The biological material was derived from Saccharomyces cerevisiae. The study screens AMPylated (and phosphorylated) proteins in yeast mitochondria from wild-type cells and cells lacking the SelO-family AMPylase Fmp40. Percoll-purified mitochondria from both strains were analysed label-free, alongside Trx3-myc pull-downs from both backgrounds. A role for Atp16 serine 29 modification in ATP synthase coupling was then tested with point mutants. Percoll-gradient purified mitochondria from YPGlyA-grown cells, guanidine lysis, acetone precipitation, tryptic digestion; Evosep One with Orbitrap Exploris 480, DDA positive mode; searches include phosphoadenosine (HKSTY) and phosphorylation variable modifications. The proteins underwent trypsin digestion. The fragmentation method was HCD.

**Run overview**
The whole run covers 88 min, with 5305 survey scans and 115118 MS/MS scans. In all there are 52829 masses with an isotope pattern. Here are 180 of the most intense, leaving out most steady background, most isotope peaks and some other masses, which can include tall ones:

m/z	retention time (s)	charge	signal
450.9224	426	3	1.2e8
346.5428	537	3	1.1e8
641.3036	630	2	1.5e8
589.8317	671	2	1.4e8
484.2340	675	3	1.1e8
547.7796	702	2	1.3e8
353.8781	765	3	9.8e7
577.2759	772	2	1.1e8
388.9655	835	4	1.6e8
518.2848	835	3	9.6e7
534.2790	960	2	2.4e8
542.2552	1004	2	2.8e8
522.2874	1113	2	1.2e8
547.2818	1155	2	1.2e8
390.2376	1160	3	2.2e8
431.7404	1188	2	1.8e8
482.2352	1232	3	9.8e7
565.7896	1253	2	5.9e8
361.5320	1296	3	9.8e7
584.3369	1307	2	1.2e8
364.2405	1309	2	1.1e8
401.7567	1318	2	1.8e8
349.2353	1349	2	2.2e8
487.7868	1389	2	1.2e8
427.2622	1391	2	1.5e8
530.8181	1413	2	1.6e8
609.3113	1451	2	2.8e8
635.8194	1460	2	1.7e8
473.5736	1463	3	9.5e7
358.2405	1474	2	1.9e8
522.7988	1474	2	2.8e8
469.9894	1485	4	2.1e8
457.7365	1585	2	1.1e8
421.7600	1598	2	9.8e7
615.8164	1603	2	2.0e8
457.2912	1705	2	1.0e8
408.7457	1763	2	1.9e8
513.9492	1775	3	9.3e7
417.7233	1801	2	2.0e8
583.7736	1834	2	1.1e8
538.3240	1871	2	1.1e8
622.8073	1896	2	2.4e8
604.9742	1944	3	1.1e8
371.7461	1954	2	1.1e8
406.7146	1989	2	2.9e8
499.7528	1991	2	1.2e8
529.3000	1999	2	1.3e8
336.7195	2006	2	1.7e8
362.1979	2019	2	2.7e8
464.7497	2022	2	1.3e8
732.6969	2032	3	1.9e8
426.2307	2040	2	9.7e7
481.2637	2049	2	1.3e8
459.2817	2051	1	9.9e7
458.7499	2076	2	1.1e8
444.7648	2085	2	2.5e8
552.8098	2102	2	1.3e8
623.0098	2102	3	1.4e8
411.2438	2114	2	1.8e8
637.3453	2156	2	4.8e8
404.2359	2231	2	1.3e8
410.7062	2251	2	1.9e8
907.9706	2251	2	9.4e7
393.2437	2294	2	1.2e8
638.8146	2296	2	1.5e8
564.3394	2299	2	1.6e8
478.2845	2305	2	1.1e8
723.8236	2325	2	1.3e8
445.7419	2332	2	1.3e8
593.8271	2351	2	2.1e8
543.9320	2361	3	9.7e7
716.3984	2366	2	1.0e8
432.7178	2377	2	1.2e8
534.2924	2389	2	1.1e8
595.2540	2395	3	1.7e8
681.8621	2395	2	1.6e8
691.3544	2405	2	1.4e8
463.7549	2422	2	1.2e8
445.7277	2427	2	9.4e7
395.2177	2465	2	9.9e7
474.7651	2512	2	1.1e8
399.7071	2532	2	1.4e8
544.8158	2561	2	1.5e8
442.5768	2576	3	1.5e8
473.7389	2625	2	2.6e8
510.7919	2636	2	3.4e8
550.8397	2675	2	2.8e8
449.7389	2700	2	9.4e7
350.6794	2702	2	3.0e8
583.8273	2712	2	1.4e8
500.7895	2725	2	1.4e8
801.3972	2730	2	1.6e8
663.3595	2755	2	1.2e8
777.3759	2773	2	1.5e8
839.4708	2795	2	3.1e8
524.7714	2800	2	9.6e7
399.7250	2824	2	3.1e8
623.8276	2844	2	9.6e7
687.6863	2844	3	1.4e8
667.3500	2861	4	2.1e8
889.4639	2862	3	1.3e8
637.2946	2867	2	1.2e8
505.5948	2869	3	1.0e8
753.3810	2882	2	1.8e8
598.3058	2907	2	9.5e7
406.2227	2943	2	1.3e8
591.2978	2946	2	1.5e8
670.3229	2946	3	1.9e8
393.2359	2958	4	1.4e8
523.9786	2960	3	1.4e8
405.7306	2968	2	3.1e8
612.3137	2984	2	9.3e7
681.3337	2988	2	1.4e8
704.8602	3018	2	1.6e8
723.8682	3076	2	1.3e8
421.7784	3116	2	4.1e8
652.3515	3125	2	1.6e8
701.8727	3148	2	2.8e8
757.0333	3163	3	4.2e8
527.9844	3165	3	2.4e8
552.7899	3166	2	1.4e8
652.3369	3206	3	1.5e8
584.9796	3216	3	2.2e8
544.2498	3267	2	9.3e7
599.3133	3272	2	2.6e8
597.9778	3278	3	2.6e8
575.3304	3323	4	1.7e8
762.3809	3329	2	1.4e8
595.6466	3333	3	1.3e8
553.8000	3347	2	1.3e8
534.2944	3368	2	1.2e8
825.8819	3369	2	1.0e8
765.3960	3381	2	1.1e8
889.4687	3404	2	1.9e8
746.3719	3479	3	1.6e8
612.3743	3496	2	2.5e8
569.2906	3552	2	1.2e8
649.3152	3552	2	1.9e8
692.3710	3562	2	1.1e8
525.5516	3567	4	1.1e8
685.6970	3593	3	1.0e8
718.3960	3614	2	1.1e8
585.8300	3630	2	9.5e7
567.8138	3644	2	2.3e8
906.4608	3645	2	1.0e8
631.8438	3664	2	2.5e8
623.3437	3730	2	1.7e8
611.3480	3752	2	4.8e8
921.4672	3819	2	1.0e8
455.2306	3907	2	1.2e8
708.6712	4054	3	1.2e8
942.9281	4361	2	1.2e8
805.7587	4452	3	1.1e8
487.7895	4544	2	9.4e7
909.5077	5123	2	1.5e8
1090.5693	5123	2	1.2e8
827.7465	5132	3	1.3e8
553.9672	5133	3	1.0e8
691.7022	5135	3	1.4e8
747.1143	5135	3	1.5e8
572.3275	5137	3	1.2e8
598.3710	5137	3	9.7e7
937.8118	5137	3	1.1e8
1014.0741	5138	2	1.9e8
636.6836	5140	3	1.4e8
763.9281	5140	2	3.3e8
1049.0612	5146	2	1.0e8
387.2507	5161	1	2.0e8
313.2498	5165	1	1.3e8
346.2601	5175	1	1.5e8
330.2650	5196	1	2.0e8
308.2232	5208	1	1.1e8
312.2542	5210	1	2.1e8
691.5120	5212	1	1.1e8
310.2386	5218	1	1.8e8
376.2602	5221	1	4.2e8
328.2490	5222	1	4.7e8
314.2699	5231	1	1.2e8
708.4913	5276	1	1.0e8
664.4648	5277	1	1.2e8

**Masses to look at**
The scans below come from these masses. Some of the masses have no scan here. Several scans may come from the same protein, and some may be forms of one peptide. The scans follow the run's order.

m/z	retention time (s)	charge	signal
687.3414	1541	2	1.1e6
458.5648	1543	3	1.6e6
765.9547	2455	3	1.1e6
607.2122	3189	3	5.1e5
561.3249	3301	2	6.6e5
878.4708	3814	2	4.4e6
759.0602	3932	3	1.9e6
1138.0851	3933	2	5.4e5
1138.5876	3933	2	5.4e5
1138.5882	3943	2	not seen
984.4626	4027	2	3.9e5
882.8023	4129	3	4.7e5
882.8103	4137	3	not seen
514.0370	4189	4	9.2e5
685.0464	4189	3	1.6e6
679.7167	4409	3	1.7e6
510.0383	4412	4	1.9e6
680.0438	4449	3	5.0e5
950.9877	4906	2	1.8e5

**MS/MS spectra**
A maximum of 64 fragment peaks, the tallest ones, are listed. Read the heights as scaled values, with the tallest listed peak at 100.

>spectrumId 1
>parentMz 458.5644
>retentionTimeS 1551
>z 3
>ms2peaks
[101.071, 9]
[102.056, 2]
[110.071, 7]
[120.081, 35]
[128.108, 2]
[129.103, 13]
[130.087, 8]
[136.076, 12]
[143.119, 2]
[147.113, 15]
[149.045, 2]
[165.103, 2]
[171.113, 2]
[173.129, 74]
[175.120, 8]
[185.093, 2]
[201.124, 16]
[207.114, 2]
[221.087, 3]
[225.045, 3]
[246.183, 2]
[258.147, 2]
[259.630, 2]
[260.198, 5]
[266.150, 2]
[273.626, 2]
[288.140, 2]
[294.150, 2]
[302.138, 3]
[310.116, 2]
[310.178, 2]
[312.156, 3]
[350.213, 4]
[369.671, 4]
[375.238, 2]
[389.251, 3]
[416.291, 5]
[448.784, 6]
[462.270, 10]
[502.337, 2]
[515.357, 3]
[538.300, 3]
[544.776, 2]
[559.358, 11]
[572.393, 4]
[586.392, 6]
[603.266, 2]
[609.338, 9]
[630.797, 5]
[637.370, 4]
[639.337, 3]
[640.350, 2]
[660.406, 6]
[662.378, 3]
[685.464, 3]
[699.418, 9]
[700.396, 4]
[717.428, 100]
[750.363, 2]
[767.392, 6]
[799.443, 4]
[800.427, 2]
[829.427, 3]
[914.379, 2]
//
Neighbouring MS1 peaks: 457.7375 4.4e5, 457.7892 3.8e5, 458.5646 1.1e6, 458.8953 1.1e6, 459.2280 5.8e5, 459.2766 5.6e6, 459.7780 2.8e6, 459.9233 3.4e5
Peptide candidates:
1. IGDSAMHSLDTVK, probability 0.90
Source protein: Mitochondrial magnesium exporter 1 (MME1, Q03829)
Fragment assignments: 110.071 (immonium H), 129.103 (y1-H2O), 130.087 (y1-NH3), 143.119 (a2), 147.113 (y1), 171.113 (b2), 246.183 (y2), 258.147 (a3), 544.776 (y10++), 630.797 (y12++), 662.378 (y6), 799.443 (y7)

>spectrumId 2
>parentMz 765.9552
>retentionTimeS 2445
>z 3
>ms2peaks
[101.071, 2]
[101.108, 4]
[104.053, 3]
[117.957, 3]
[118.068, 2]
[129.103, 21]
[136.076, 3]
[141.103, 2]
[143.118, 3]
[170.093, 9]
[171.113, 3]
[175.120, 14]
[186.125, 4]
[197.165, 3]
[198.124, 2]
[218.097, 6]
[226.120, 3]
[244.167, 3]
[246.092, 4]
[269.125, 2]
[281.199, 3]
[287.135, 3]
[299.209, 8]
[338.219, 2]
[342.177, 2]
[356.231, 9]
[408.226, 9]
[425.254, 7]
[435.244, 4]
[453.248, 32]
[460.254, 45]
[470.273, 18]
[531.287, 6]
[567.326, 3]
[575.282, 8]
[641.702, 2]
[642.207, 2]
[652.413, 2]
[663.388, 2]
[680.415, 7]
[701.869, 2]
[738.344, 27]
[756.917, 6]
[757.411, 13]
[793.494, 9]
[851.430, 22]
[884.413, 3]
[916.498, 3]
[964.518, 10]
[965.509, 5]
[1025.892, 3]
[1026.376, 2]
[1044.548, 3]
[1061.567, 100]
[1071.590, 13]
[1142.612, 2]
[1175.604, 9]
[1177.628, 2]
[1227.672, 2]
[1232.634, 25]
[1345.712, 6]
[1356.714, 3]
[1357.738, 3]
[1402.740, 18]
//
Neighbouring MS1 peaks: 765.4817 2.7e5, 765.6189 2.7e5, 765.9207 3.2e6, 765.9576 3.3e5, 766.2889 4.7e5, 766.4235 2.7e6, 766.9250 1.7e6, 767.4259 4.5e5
Peptide candidates: no peptide assigned

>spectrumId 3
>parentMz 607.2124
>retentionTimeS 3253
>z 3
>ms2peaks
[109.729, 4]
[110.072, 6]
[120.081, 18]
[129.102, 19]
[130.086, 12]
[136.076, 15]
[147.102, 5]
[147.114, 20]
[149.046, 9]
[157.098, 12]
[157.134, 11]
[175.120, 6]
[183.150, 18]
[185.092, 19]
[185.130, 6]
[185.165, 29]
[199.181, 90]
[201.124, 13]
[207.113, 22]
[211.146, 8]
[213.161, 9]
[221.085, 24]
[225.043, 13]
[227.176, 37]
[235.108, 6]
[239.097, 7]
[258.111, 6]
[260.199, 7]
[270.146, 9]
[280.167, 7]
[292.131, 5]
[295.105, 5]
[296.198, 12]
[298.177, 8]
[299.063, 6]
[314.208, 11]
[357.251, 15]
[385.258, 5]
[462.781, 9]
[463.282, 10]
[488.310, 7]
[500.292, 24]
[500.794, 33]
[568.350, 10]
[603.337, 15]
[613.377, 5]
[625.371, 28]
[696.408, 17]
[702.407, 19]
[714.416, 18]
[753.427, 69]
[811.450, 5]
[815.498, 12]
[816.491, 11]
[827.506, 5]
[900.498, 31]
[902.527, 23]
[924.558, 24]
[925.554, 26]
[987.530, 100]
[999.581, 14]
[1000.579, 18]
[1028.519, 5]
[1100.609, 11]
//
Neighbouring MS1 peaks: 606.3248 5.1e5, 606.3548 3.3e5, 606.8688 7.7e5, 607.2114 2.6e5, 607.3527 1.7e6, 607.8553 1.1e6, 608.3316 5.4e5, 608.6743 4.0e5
Peptide candidates: no confident match
Seems to contain ions of: LLSFGAGPNPLK [z=2] - 147.114 (y1), 227.176 (b2), 260.199 (y2), 314.208 (b3), 357.251 (y3), 568.350 (y5), 625.371 (y6), 696.408 (y7), 753.427 (y8), 900.498 (y9), 987.530 (y10), 1100.609 (y11)

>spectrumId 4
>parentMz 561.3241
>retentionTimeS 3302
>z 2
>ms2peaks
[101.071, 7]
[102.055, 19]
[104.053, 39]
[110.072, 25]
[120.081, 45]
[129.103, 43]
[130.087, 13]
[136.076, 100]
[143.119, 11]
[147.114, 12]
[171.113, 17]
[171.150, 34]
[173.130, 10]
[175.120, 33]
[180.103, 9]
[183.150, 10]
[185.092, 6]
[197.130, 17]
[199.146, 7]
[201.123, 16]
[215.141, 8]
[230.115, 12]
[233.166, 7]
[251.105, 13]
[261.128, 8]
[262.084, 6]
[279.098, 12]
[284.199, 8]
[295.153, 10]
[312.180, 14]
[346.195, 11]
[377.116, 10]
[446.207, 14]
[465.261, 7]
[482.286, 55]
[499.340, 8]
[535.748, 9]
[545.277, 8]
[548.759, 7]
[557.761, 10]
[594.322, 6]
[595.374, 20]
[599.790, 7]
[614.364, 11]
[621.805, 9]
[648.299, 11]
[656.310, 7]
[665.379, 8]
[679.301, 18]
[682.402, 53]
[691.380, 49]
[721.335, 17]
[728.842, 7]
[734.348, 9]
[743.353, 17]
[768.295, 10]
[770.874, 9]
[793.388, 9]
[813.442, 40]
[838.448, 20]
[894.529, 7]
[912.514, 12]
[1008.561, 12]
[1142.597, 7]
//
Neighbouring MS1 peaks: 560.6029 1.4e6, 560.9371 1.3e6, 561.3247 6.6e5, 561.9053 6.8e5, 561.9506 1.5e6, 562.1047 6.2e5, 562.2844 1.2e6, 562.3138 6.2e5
Peptide candidates:
1. IGIFPANYVK, probability 0.99
Source protein: LAS seventeen-binding protein 1 (LSB1, P53281)
Fragment assignments: 120.081 (immonium F), 129.103 (y1-H2O), 130.087 (y1-NH3), 136.076 (immonium Y), 143.119 (a2), 147.114 (y1), 171.113 (b2), 284.199 (b3), 346.195 (y6++), 446.207 (internal PANY), 545.277 (internal PANYV), 594.322 (y5), 691.380 (y6), 838.448 (y7), 1008.561 (y9)

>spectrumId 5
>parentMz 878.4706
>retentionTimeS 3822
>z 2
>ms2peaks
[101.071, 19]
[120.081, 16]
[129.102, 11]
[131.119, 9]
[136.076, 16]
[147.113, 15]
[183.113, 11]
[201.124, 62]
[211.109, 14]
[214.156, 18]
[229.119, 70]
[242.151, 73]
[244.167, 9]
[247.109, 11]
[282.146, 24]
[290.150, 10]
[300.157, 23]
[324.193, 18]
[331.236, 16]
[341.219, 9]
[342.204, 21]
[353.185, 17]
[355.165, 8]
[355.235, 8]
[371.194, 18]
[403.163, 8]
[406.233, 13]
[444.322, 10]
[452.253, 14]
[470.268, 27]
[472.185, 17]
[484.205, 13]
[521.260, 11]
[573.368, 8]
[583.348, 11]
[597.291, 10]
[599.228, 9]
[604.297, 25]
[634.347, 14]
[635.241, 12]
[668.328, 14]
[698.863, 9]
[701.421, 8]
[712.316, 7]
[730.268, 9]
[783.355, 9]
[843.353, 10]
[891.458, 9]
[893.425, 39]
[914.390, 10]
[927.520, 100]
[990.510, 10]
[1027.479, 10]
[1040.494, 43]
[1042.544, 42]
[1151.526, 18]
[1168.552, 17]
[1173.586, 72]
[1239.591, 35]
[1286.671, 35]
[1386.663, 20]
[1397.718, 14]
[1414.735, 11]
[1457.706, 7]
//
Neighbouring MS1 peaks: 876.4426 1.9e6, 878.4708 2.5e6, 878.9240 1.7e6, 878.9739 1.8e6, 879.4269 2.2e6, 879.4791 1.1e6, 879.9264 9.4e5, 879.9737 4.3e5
Peptide candidates:
1. EVIQIMDPEQEIALK, probability 0.99
Source protein: NifU-like protein, mitochondrial (NFU1, P32860)
Fragment assignments: 101.071 (immonium Q), 129.102 (y1-H2O), 147.113 (y1), 201.124 (a2), 211.109 (b2-H2O), 214.156 (internal IQ-CO), 229.119 (b2), 242.151 (internal IQ), 324.193 (b3-H2O), 331.236 (y3), 341.219 (internal VIQ), 342.204 (b3), 353.185 (internal QEI-H2O), 355.165 (internal PEQ), 355.235 (internal IQI), 371.194 (internal QEI), 444.322 (y4), 452.253 (b4-H2O), 470.268 (b4), 484.205 (internal PEQE), 573.368 (y5), 583.348 (b5), 597.291 (internal PEQEI), 668.328 (internal PEQEIA), 698.863 (y12-H2O++), 701.421 (y6), 927.520 (y8), 1042.544 (y9), 1173.586 (y10), 1286.671 (y11), 1397.718 (y12-NH3), 1414.735 (y12)

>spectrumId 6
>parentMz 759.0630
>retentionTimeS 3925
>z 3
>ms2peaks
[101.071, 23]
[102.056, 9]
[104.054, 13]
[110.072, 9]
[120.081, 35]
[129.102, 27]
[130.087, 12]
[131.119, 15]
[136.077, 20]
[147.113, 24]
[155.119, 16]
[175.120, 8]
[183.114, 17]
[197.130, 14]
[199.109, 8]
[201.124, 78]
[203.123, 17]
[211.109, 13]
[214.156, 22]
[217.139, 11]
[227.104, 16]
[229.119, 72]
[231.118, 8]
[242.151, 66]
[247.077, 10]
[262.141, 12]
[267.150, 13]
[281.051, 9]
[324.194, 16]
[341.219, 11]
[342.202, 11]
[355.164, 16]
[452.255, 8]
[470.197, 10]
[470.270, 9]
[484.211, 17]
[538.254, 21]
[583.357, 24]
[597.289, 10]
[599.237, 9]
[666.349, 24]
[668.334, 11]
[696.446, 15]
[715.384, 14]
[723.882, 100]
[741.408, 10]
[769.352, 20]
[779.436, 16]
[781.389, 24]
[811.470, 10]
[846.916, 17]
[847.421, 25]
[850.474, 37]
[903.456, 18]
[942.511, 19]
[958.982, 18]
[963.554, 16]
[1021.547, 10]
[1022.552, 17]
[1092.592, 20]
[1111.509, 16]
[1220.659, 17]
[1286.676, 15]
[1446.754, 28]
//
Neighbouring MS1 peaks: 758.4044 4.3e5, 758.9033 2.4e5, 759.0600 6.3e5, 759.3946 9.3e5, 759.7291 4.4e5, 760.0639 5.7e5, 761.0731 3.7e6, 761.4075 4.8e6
Relative to scan 5, the neutral mass is about 519.24 Da heavier. The peaks in common include scan 5's b2, b3 and y1. Shifted by that mass: that scan's y3 to 850.474 (y7 here), y4 to 963.554 (y8 here), y5 to 1092.592 (y9 here), y6 to 1220.659 (y10 here), y8 to 1446.754 (y12 here).
Peptide candidates:
1. EVIQIMDPEQEIALKEFDK, probability 0.90
Source protein: NifU-like protein, mitochondrial (NFU1, P32860)
Fragment assignments: 101.071 (immonium Q), 102.056 (a1), 104.054 (immonium M), 120.081 (immonium F), 129.102 (y1-H2O), 130.087 (y1-NH3), 147.113 (y1), 199.109 (internal PE-CO), 201.124 (a2), 211.109 (b2-H2O), 214.156 (internal IQ-CO), 227.104 (internal PE), 229.119 (b2), 242.151 (internal IQ), 247.077 (internal MD), 262.141 (y2), 324.194 (b3-H2O), 341.219 (internal VIQ), 342.202 (b3), 355.164 (internal PEQ), 452.255 (b4-H2O), 538.254 (y4), 597.289 (internal PEQEI), 666.349 (y5), 723.882 (y12++), 779.436 (y6), 781.389 (y13++), 846.916 (y14++), 847.421 (y14++ iso1), 850.474 (y7), 903.456 (y15++), 958.982 (y16-NH3++), 963.554 (y8), 1092.592 (y9), 1220.659 (y10), 1446.754 (y12)

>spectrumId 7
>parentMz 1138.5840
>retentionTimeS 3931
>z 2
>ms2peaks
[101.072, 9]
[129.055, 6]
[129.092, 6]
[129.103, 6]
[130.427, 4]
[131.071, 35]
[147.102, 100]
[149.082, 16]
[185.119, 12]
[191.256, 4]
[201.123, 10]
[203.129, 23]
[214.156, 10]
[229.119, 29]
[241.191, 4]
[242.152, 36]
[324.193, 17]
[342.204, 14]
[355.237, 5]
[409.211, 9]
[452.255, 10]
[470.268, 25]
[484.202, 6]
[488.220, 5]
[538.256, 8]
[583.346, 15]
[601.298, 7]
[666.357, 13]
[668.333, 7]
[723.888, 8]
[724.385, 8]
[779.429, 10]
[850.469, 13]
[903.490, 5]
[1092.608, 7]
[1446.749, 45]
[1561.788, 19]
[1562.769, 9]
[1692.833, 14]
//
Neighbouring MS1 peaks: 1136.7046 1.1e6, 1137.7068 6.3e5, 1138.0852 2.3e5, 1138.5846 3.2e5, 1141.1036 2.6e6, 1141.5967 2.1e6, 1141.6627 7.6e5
Peptide candidates:
1. EVIQIMDPEQEIALKEFDK with an M+1 precursor, probability 0.99
Source protein: NifU-like protein, mitochondrial (NFU1, P32860)
Fragment assignments: 101.072 (immonium Q), 129.103 (y1-H2O), 201.123 (a2), 214.156 (internal IQ-CO), 229.119 (b2), 242.152 (internal IQ), 324.193 (b3-H2O), 342.204 (b3), 355.237 (internal IQI), 409.211 (y3), 452.255 (b4-H2O), 470.268 (b4), 488.220 (internal QIMD), 538.256 (y4), 583.346 (b5), 666.357 (y5), 668.333 (internal PEQEIA), 723.888 (y12++), 724.385 (y12++ iso1), 779.429 (y6), 850.469 (y7), 1092.608 (y9), 1446.749 (y12), 1561.788 (y13), 1692.833 (y14)

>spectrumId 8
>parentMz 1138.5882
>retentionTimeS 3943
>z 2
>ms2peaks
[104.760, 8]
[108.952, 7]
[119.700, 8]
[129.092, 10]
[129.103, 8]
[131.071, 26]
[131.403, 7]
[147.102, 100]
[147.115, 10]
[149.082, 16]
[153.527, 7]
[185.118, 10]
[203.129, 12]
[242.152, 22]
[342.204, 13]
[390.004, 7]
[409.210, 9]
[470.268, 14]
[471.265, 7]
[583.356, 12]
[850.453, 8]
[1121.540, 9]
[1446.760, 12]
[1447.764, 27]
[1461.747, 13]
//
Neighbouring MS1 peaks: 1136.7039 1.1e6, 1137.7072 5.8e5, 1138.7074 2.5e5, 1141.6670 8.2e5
Peptide candidates:
1. EVIQIMDPEQEIALKEFDK with an M+1 precursor, probability 0.90
Source protein: NifU-like protein, mitochondrial (NFU1, P32860)
Fragment assignments: 129.103 (y1-H2O), 147.115 (y1), 342.204 (b3), 409.210 (y3), 470.268 (b4), 583.356 (b5), 850.453 (y7), 1446.760 (y12), 1447.764 (y12 iso1)

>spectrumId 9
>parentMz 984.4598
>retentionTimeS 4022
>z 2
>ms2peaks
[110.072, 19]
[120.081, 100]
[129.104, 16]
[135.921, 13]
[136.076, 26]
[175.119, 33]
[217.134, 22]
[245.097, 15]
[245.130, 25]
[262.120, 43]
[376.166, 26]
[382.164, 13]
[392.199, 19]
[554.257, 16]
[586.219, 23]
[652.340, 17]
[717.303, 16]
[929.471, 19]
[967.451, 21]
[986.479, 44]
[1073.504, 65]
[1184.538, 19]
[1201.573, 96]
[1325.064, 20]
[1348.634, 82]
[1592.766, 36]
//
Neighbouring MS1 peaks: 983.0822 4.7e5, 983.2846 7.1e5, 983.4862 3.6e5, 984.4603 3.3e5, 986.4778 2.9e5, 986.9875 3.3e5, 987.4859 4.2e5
Peptide candidates:
1. FNNPFFQSGYNYSNLR, probability 0.98
Source protein: Mitochondrial magnesium exporter 1 (MME1, Q03829)
Fragment assignments: 120.081 (immonium F), 136.076 (immonium Y), 175.119 (y1), 217.134 (internal PF-CO), 245.130 (internal PF), 262.120 (b2), 376.166 (b3), 392.199 (internal PFF), 652.340 (y5), 986.479 (y8), 1073.504 (y9), 1184.538 (b10-H2O), 1201.573 (y10), 1348.634 (y11), 1592.766 (y13)

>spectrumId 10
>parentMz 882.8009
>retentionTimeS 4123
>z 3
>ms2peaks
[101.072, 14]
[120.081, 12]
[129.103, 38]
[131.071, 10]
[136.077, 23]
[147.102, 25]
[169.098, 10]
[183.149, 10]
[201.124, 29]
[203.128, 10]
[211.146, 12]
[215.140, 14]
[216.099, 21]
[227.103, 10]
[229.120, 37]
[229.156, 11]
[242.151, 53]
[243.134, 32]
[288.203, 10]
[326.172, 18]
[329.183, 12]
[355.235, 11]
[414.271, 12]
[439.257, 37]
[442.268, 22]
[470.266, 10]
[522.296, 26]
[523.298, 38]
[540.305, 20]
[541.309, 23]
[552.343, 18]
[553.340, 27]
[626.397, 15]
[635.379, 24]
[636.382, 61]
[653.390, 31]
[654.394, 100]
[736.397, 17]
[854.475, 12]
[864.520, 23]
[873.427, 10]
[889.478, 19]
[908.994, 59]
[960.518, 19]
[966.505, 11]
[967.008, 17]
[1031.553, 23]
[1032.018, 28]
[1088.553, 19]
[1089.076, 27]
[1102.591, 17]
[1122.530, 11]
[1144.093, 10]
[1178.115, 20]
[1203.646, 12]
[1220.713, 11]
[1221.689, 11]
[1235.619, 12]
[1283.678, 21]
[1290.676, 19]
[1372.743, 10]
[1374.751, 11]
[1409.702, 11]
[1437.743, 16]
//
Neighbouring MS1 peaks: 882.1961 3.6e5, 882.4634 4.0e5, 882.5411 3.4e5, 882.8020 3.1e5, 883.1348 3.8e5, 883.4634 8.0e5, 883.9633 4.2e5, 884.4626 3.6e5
Peptide candidates:
1. EVIQIMDPEQEIALKEFDKLEK with an M+1 precursor, probability 0.60
2. another sequence or form, probability 0.40
Source protein: NifU-like protein, mitochondrial (NFU1, P32860), if the peptide is right
Fragment assignments: 101.072 (immonium Q), 120.081 (immonium F), 129.103 (y1-H2O), 201.124 (a2), 229.120 (b2), 442.268 (a4), 470.266 (b4), 908.994 (y15++), 966.505 (y16++), 967.008 (y16++ iso1), 1032.018 (y17++), 1088.553 (y18++), 1144.093 (y19-NH3++), 1203.646 (y10-NH3), 1220.713 (y10)

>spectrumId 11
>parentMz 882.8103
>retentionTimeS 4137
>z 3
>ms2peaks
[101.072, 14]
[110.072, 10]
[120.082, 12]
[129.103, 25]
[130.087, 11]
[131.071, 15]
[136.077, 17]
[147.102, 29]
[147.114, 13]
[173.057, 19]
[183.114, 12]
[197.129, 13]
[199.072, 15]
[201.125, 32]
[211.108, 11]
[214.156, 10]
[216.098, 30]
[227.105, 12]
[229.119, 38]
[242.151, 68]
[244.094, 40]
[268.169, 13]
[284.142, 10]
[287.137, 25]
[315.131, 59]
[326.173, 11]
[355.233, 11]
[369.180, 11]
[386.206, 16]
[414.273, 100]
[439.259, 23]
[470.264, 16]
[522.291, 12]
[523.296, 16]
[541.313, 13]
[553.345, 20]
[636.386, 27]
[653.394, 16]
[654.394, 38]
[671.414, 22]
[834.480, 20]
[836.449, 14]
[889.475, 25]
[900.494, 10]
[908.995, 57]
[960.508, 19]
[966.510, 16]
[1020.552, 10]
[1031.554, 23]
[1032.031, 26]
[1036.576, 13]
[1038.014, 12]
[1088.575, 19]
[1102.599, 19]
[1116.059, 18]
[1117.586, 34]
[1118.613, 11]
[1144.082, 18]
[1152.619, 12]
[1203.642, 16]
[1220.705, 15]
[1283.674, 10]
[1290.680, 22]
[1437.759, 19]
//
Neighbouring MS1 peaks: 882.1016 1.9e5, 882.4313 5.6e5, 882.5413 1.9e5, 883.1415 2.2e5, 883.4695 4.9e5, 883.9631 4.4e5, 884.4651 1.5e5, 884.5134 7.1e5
Peptide candidates:
1. EVIQIMDPEQEIALKEFDKLEK with an M+1 precursor, probability 0.90
Source protein: NifU-like protein, mitochondrial (NFU1, P32860)
Fragment assignments: 101.072 (immonium Q), 120.082 (immonium F), 129.103 (y1-H2O), 130.087 (y1-NH3), 147.114 (y1), 201.125 (a2), 211.108 (b2-H2O), 229.119 (b2), 470.264 (b4), 908.995 (y15++), 966.510 (y16++), 1032.031 (y17++), 1036.576 (y8), 1088.575 (y18++), 1144.082 (y19-NH3++), 1220.705 (y10)

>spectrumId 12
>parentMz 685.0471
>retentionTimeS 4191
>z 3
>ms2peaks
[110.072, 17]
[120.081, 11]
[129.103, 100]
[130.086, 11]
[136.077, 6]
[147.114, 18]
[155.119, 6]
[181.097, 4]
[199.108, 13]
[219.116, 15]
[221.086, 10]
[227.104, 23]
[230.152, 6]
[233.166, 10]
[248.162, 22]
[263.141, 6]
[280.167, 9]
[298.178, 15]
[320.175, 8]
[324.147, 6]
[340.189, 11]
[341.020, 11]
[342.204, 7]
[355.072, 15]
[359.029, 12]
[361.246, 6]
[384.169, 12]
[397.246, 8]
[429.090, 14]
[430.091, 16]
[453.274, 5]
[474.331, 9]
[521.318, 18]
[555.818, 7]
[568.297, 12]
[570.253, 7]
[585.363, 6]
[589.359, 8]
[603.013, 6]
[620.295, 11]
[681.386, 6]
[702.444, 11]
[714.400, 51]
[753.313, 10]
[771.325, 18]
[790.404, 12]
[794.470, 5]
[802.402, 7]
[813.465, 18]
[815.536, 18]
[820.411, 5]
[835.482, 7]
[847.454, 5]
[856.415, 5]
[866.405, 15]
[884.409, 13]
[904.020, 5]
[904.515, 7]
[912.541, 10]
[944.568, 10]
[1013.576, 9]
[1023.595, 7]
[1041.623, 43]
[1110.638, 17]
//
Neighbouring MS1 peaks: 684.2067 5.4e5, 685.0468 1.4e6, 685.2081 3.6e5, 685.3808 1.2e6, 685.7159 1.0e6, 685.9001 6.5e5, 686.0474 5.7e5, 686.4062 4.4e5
Peptide candidates:
1. M[+15.9949]VHWNSIKPEIIDLLTK, probability 0.99
Source protein: NifU-like protein, mitochondrial (NFU1, P32860)
Fragment assignments: 110.072 (immonium H), 129.103 (y1-H2O), 130.086 (y1-NH3), 147.114 (y1), 219.116 (a2), 230.152 (y2-H2O), 248.162 (y2), 320.175 (b3-CH4SO), 340.189 (internal PEI), 342.204 (internal IID), 361.246 (y3), 384.169 (b3), 453.274 (internal PEII), 474.331 (y4), 521.318 (y9++), 568.297 (internal PEIID), 570.253 (b4), 585.363 (y10++), 589.359 (y5), 603.013 (y15+++), 620.295 (b5-CH4SO), 681.386 (internal PEIIDL), 702.444 (y6), 753.313 (b6-H2O), 771.325 (b6), 790.404 (b13++), 815.536 (y7), 820.411 (b7-CH4SO), 835.482 (y14++), 856.415 (a7), 866.405 (b7-H2O), 884.409 (b7), 904.020 (y15++), 904.515 (y15++ iso1), 944.568 (y8), 1041.623 (y9)

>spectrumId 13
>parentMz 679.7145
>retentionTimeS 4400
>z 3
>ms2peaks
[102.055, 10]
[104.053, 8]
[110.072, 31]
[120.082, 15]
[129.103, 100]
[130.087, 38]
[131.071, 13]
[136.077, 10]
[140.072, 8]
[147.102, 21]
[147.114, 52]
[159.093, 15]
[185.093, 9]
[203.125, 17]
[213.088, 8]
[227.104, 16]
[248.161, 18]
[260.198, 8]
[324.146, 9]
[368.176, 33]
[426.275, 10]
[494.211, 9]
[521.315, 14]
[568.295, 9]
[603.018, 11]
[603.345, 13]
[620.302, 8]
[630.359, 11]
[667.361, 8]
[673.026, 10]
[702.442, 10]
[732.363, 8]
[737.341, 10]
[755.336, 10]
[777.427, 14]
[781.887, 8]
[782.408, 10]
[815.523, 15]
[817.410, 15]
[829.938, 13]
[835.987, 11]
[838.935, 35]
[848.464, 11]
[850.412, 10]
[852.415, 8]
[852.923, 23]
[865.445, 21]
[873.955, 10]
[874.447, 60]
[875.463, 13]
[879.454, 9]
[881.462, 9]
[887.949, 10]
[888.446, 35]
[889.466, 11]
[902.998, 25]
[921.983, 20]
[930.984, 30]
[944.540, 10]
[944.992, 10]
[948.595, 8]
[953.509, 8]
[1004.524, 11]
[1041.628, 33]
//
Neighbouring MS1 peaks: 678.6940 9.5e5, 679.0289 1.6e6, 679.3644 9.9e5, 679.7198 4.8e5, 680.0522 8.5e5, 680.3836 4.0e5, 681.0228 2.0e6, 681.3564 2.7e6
Relative to scan 12, the neutral mass is about 16.00 Da lighter. Recurring here: that scan's y1, y2, y6, y7, y9 and y9++. Shifted by that mass, divided by the ion's charge: scan 12's b3 to 368.176, b6 to 755.336, b13++ to 782.408.
Peptide candidates:
1. MVHWNSIKPEIIDLLTK, probability 0.99
Source protein: NifU-like protein, mitochondrial (NFU1, P32860)
Fragment assignments: 102.055 (immonium E), 104.053 (immonium M), 110.072 (immonium H), 129.103 (y1-H2O), 130.087 (y1-NH3), 147.114 (y1), 159.093 (immonium W), 203.125 (a2), 248.161 (y2), 368.176 (b3), 426.275 (internal SIKP), 521.315 (y9++), 702.442 (y6), 755.336 (b6), 782.408 (b13++), 815.523 (y7), 829.938 (b14-H2O++), 838.935 (b14++), 850.412 (b7-H2O), 944.540 (y16-H2O++), 1041.628 (y9)

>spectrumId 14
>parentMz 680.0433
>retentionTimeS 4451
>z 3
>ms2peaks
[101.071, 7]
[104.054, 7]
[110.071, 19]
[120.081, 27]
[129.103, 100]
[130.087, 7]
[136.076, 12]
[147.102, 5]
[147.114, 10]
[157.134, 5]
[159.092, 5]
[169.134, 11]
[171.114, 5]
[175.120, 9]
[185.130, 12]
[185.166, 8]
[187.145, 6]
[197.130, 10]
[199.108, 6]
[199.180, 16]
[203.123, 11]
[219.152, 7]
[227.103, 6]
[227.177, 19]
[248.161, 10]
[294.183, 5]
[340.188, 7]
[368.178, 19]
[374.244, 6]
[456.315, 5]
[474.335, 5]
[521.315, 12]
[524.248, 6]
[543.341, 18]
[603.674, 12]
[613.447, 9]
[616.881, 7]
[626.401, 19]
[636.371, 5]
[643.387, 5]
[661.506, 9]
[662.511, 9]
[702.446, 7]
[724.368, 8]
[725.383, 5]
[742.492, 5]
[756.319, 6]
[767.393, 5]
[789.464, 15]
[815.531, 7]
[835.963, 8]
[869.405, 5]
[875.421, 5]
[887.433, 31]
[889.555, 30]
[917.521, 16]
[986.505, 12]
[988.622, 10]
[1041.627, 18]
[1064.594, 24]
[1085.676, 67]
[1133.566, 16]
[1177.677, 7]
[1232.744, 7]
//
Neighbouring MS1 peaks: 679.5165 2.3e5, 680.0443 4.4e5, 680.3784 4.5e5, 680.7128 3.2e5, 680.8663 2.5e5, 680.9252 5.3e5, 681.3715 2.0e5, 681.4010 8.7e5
Against scan 13, the neutral mass is about 0.99 Da heavier. Shared peaks include scan 13's b3, y1, y2, y6, y7, y9 and y9++. Moved by the same mass: scan 13's b6 to 756.319.
Peptide candidates:
1. MVHWN[+0.9840]SIKPEIIDLLTK, probability 0.95
Source protein: NifU-like protein, mitochondrial (NFU1, P32860)
Fragment assignments: 104.054 (immonium M), 110.071 (immonium H), 129.103 (y1-H2O), 130.087 (y1-NH3), 147.114 (y1), 159.092 (immonium W), 203.123 (a2), 248.161 (y2), 340.188 (a3), 368.178 (b3), 456.315 (y4-H2O), 474.335 (y4), 521.315 (y9++), 702.446 (y6), 725.383 (b12++), 756.319 (b6), 815.531 (y7), 869.405 (b7), 1041.627 (y9)

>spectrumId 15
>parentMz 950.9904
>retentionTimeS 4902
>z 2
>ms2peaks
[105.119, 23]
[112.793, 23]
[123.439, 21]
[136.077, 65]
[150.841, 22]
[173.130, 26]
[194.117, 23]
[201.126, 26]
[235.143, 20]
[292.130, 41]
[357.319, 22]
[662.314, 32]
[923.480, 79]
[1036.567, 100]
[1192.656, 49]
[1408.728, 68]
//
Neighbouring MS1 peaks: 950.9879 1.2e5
Peptide candidates:
1. TVYQSEGVLGFFSGVGPR with an M+1 precursor, probability 0.90
Source protein: Mitochondrial magnesium exporter 1 (MME1, Q03829)
Fragment assignments: 136.077 (immonium Y), 173.130 (a2), 201.126 (b2), 292.130 (internal YQ), 923.480 (y9), 1036.567 (y10), 1192.656 (y12), 1408.728 (y14)

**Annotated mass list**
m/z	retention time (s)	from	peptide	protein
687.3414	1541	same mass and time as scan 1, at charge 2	IGDSAMHSLDTVK	MME1
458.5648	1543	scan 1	IGDSAMHSLDTVK	MME1
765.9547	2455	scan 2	unknown	-
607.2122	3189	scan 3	unknown	-
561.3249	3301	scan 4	IGIFPANYVK	LSB1
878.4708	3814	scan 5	EVIQIMDPEQEIALK	NFU1
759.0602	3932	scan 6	EVIQIMDPEQEIALKEFDK	NFU1
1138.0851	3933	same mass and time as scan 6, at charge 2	EVIQIMDPEQEIALKEFDK	NFU1
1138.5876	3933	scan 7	EVIQIMDPEQEIALKEFDK with an M+1 precursor	NFU1
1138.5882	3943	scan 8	EVIQIMDPEQEIALKEFDK with an M+1 precursor	NFU1
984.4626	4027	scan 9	FNNPFFQSGYNYSNLR	MME1
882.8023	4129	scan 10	EVIQIMDPEQEIALKEFDKLEK with an M+1 precursor (uncertain)	NFU1, if the peptide is right
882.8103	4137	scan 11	EVIQIMDPEQEIALKEFDKLEK with an M+1 precursor	NFU1
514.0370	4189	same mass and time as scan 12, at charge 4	M[+15.9949]VHWNSIKPEIIDLLTK	NFU1
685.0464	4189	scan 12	M[+15.9949]VHWNSIKPEIIDLLTK	NFU1
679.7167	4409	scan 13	MVHWNSIKPEIIDLLTK	NFU1
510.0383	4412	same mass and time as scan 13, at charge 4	MVHWNSIKPEIIDLLTK	NFU1
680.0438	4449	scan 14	MVHWN[+0.9840]SIKPEIIDLLTK	NFU1
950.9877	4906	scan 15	TVYQSEGVLGFFSGVGPR with an M+1 precursor	MME1

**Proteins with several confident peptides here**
- Scans 1, 9 and 15: 3 peptides of Mitochondrial magnesium exporter 1 (MME1, Q03829). These scans cover residues 66-78, 182-197 and 322-339 of its 368 residues.
- Scans 5, 6, 7, 8, 11, 12, 13 and 14: 4 peptides of NifU-like protein, mitochondrial (NFU1, P32860). These scans cover residues 96-112 and 223-244 of its 256 residues. Scan 10 may belong here too.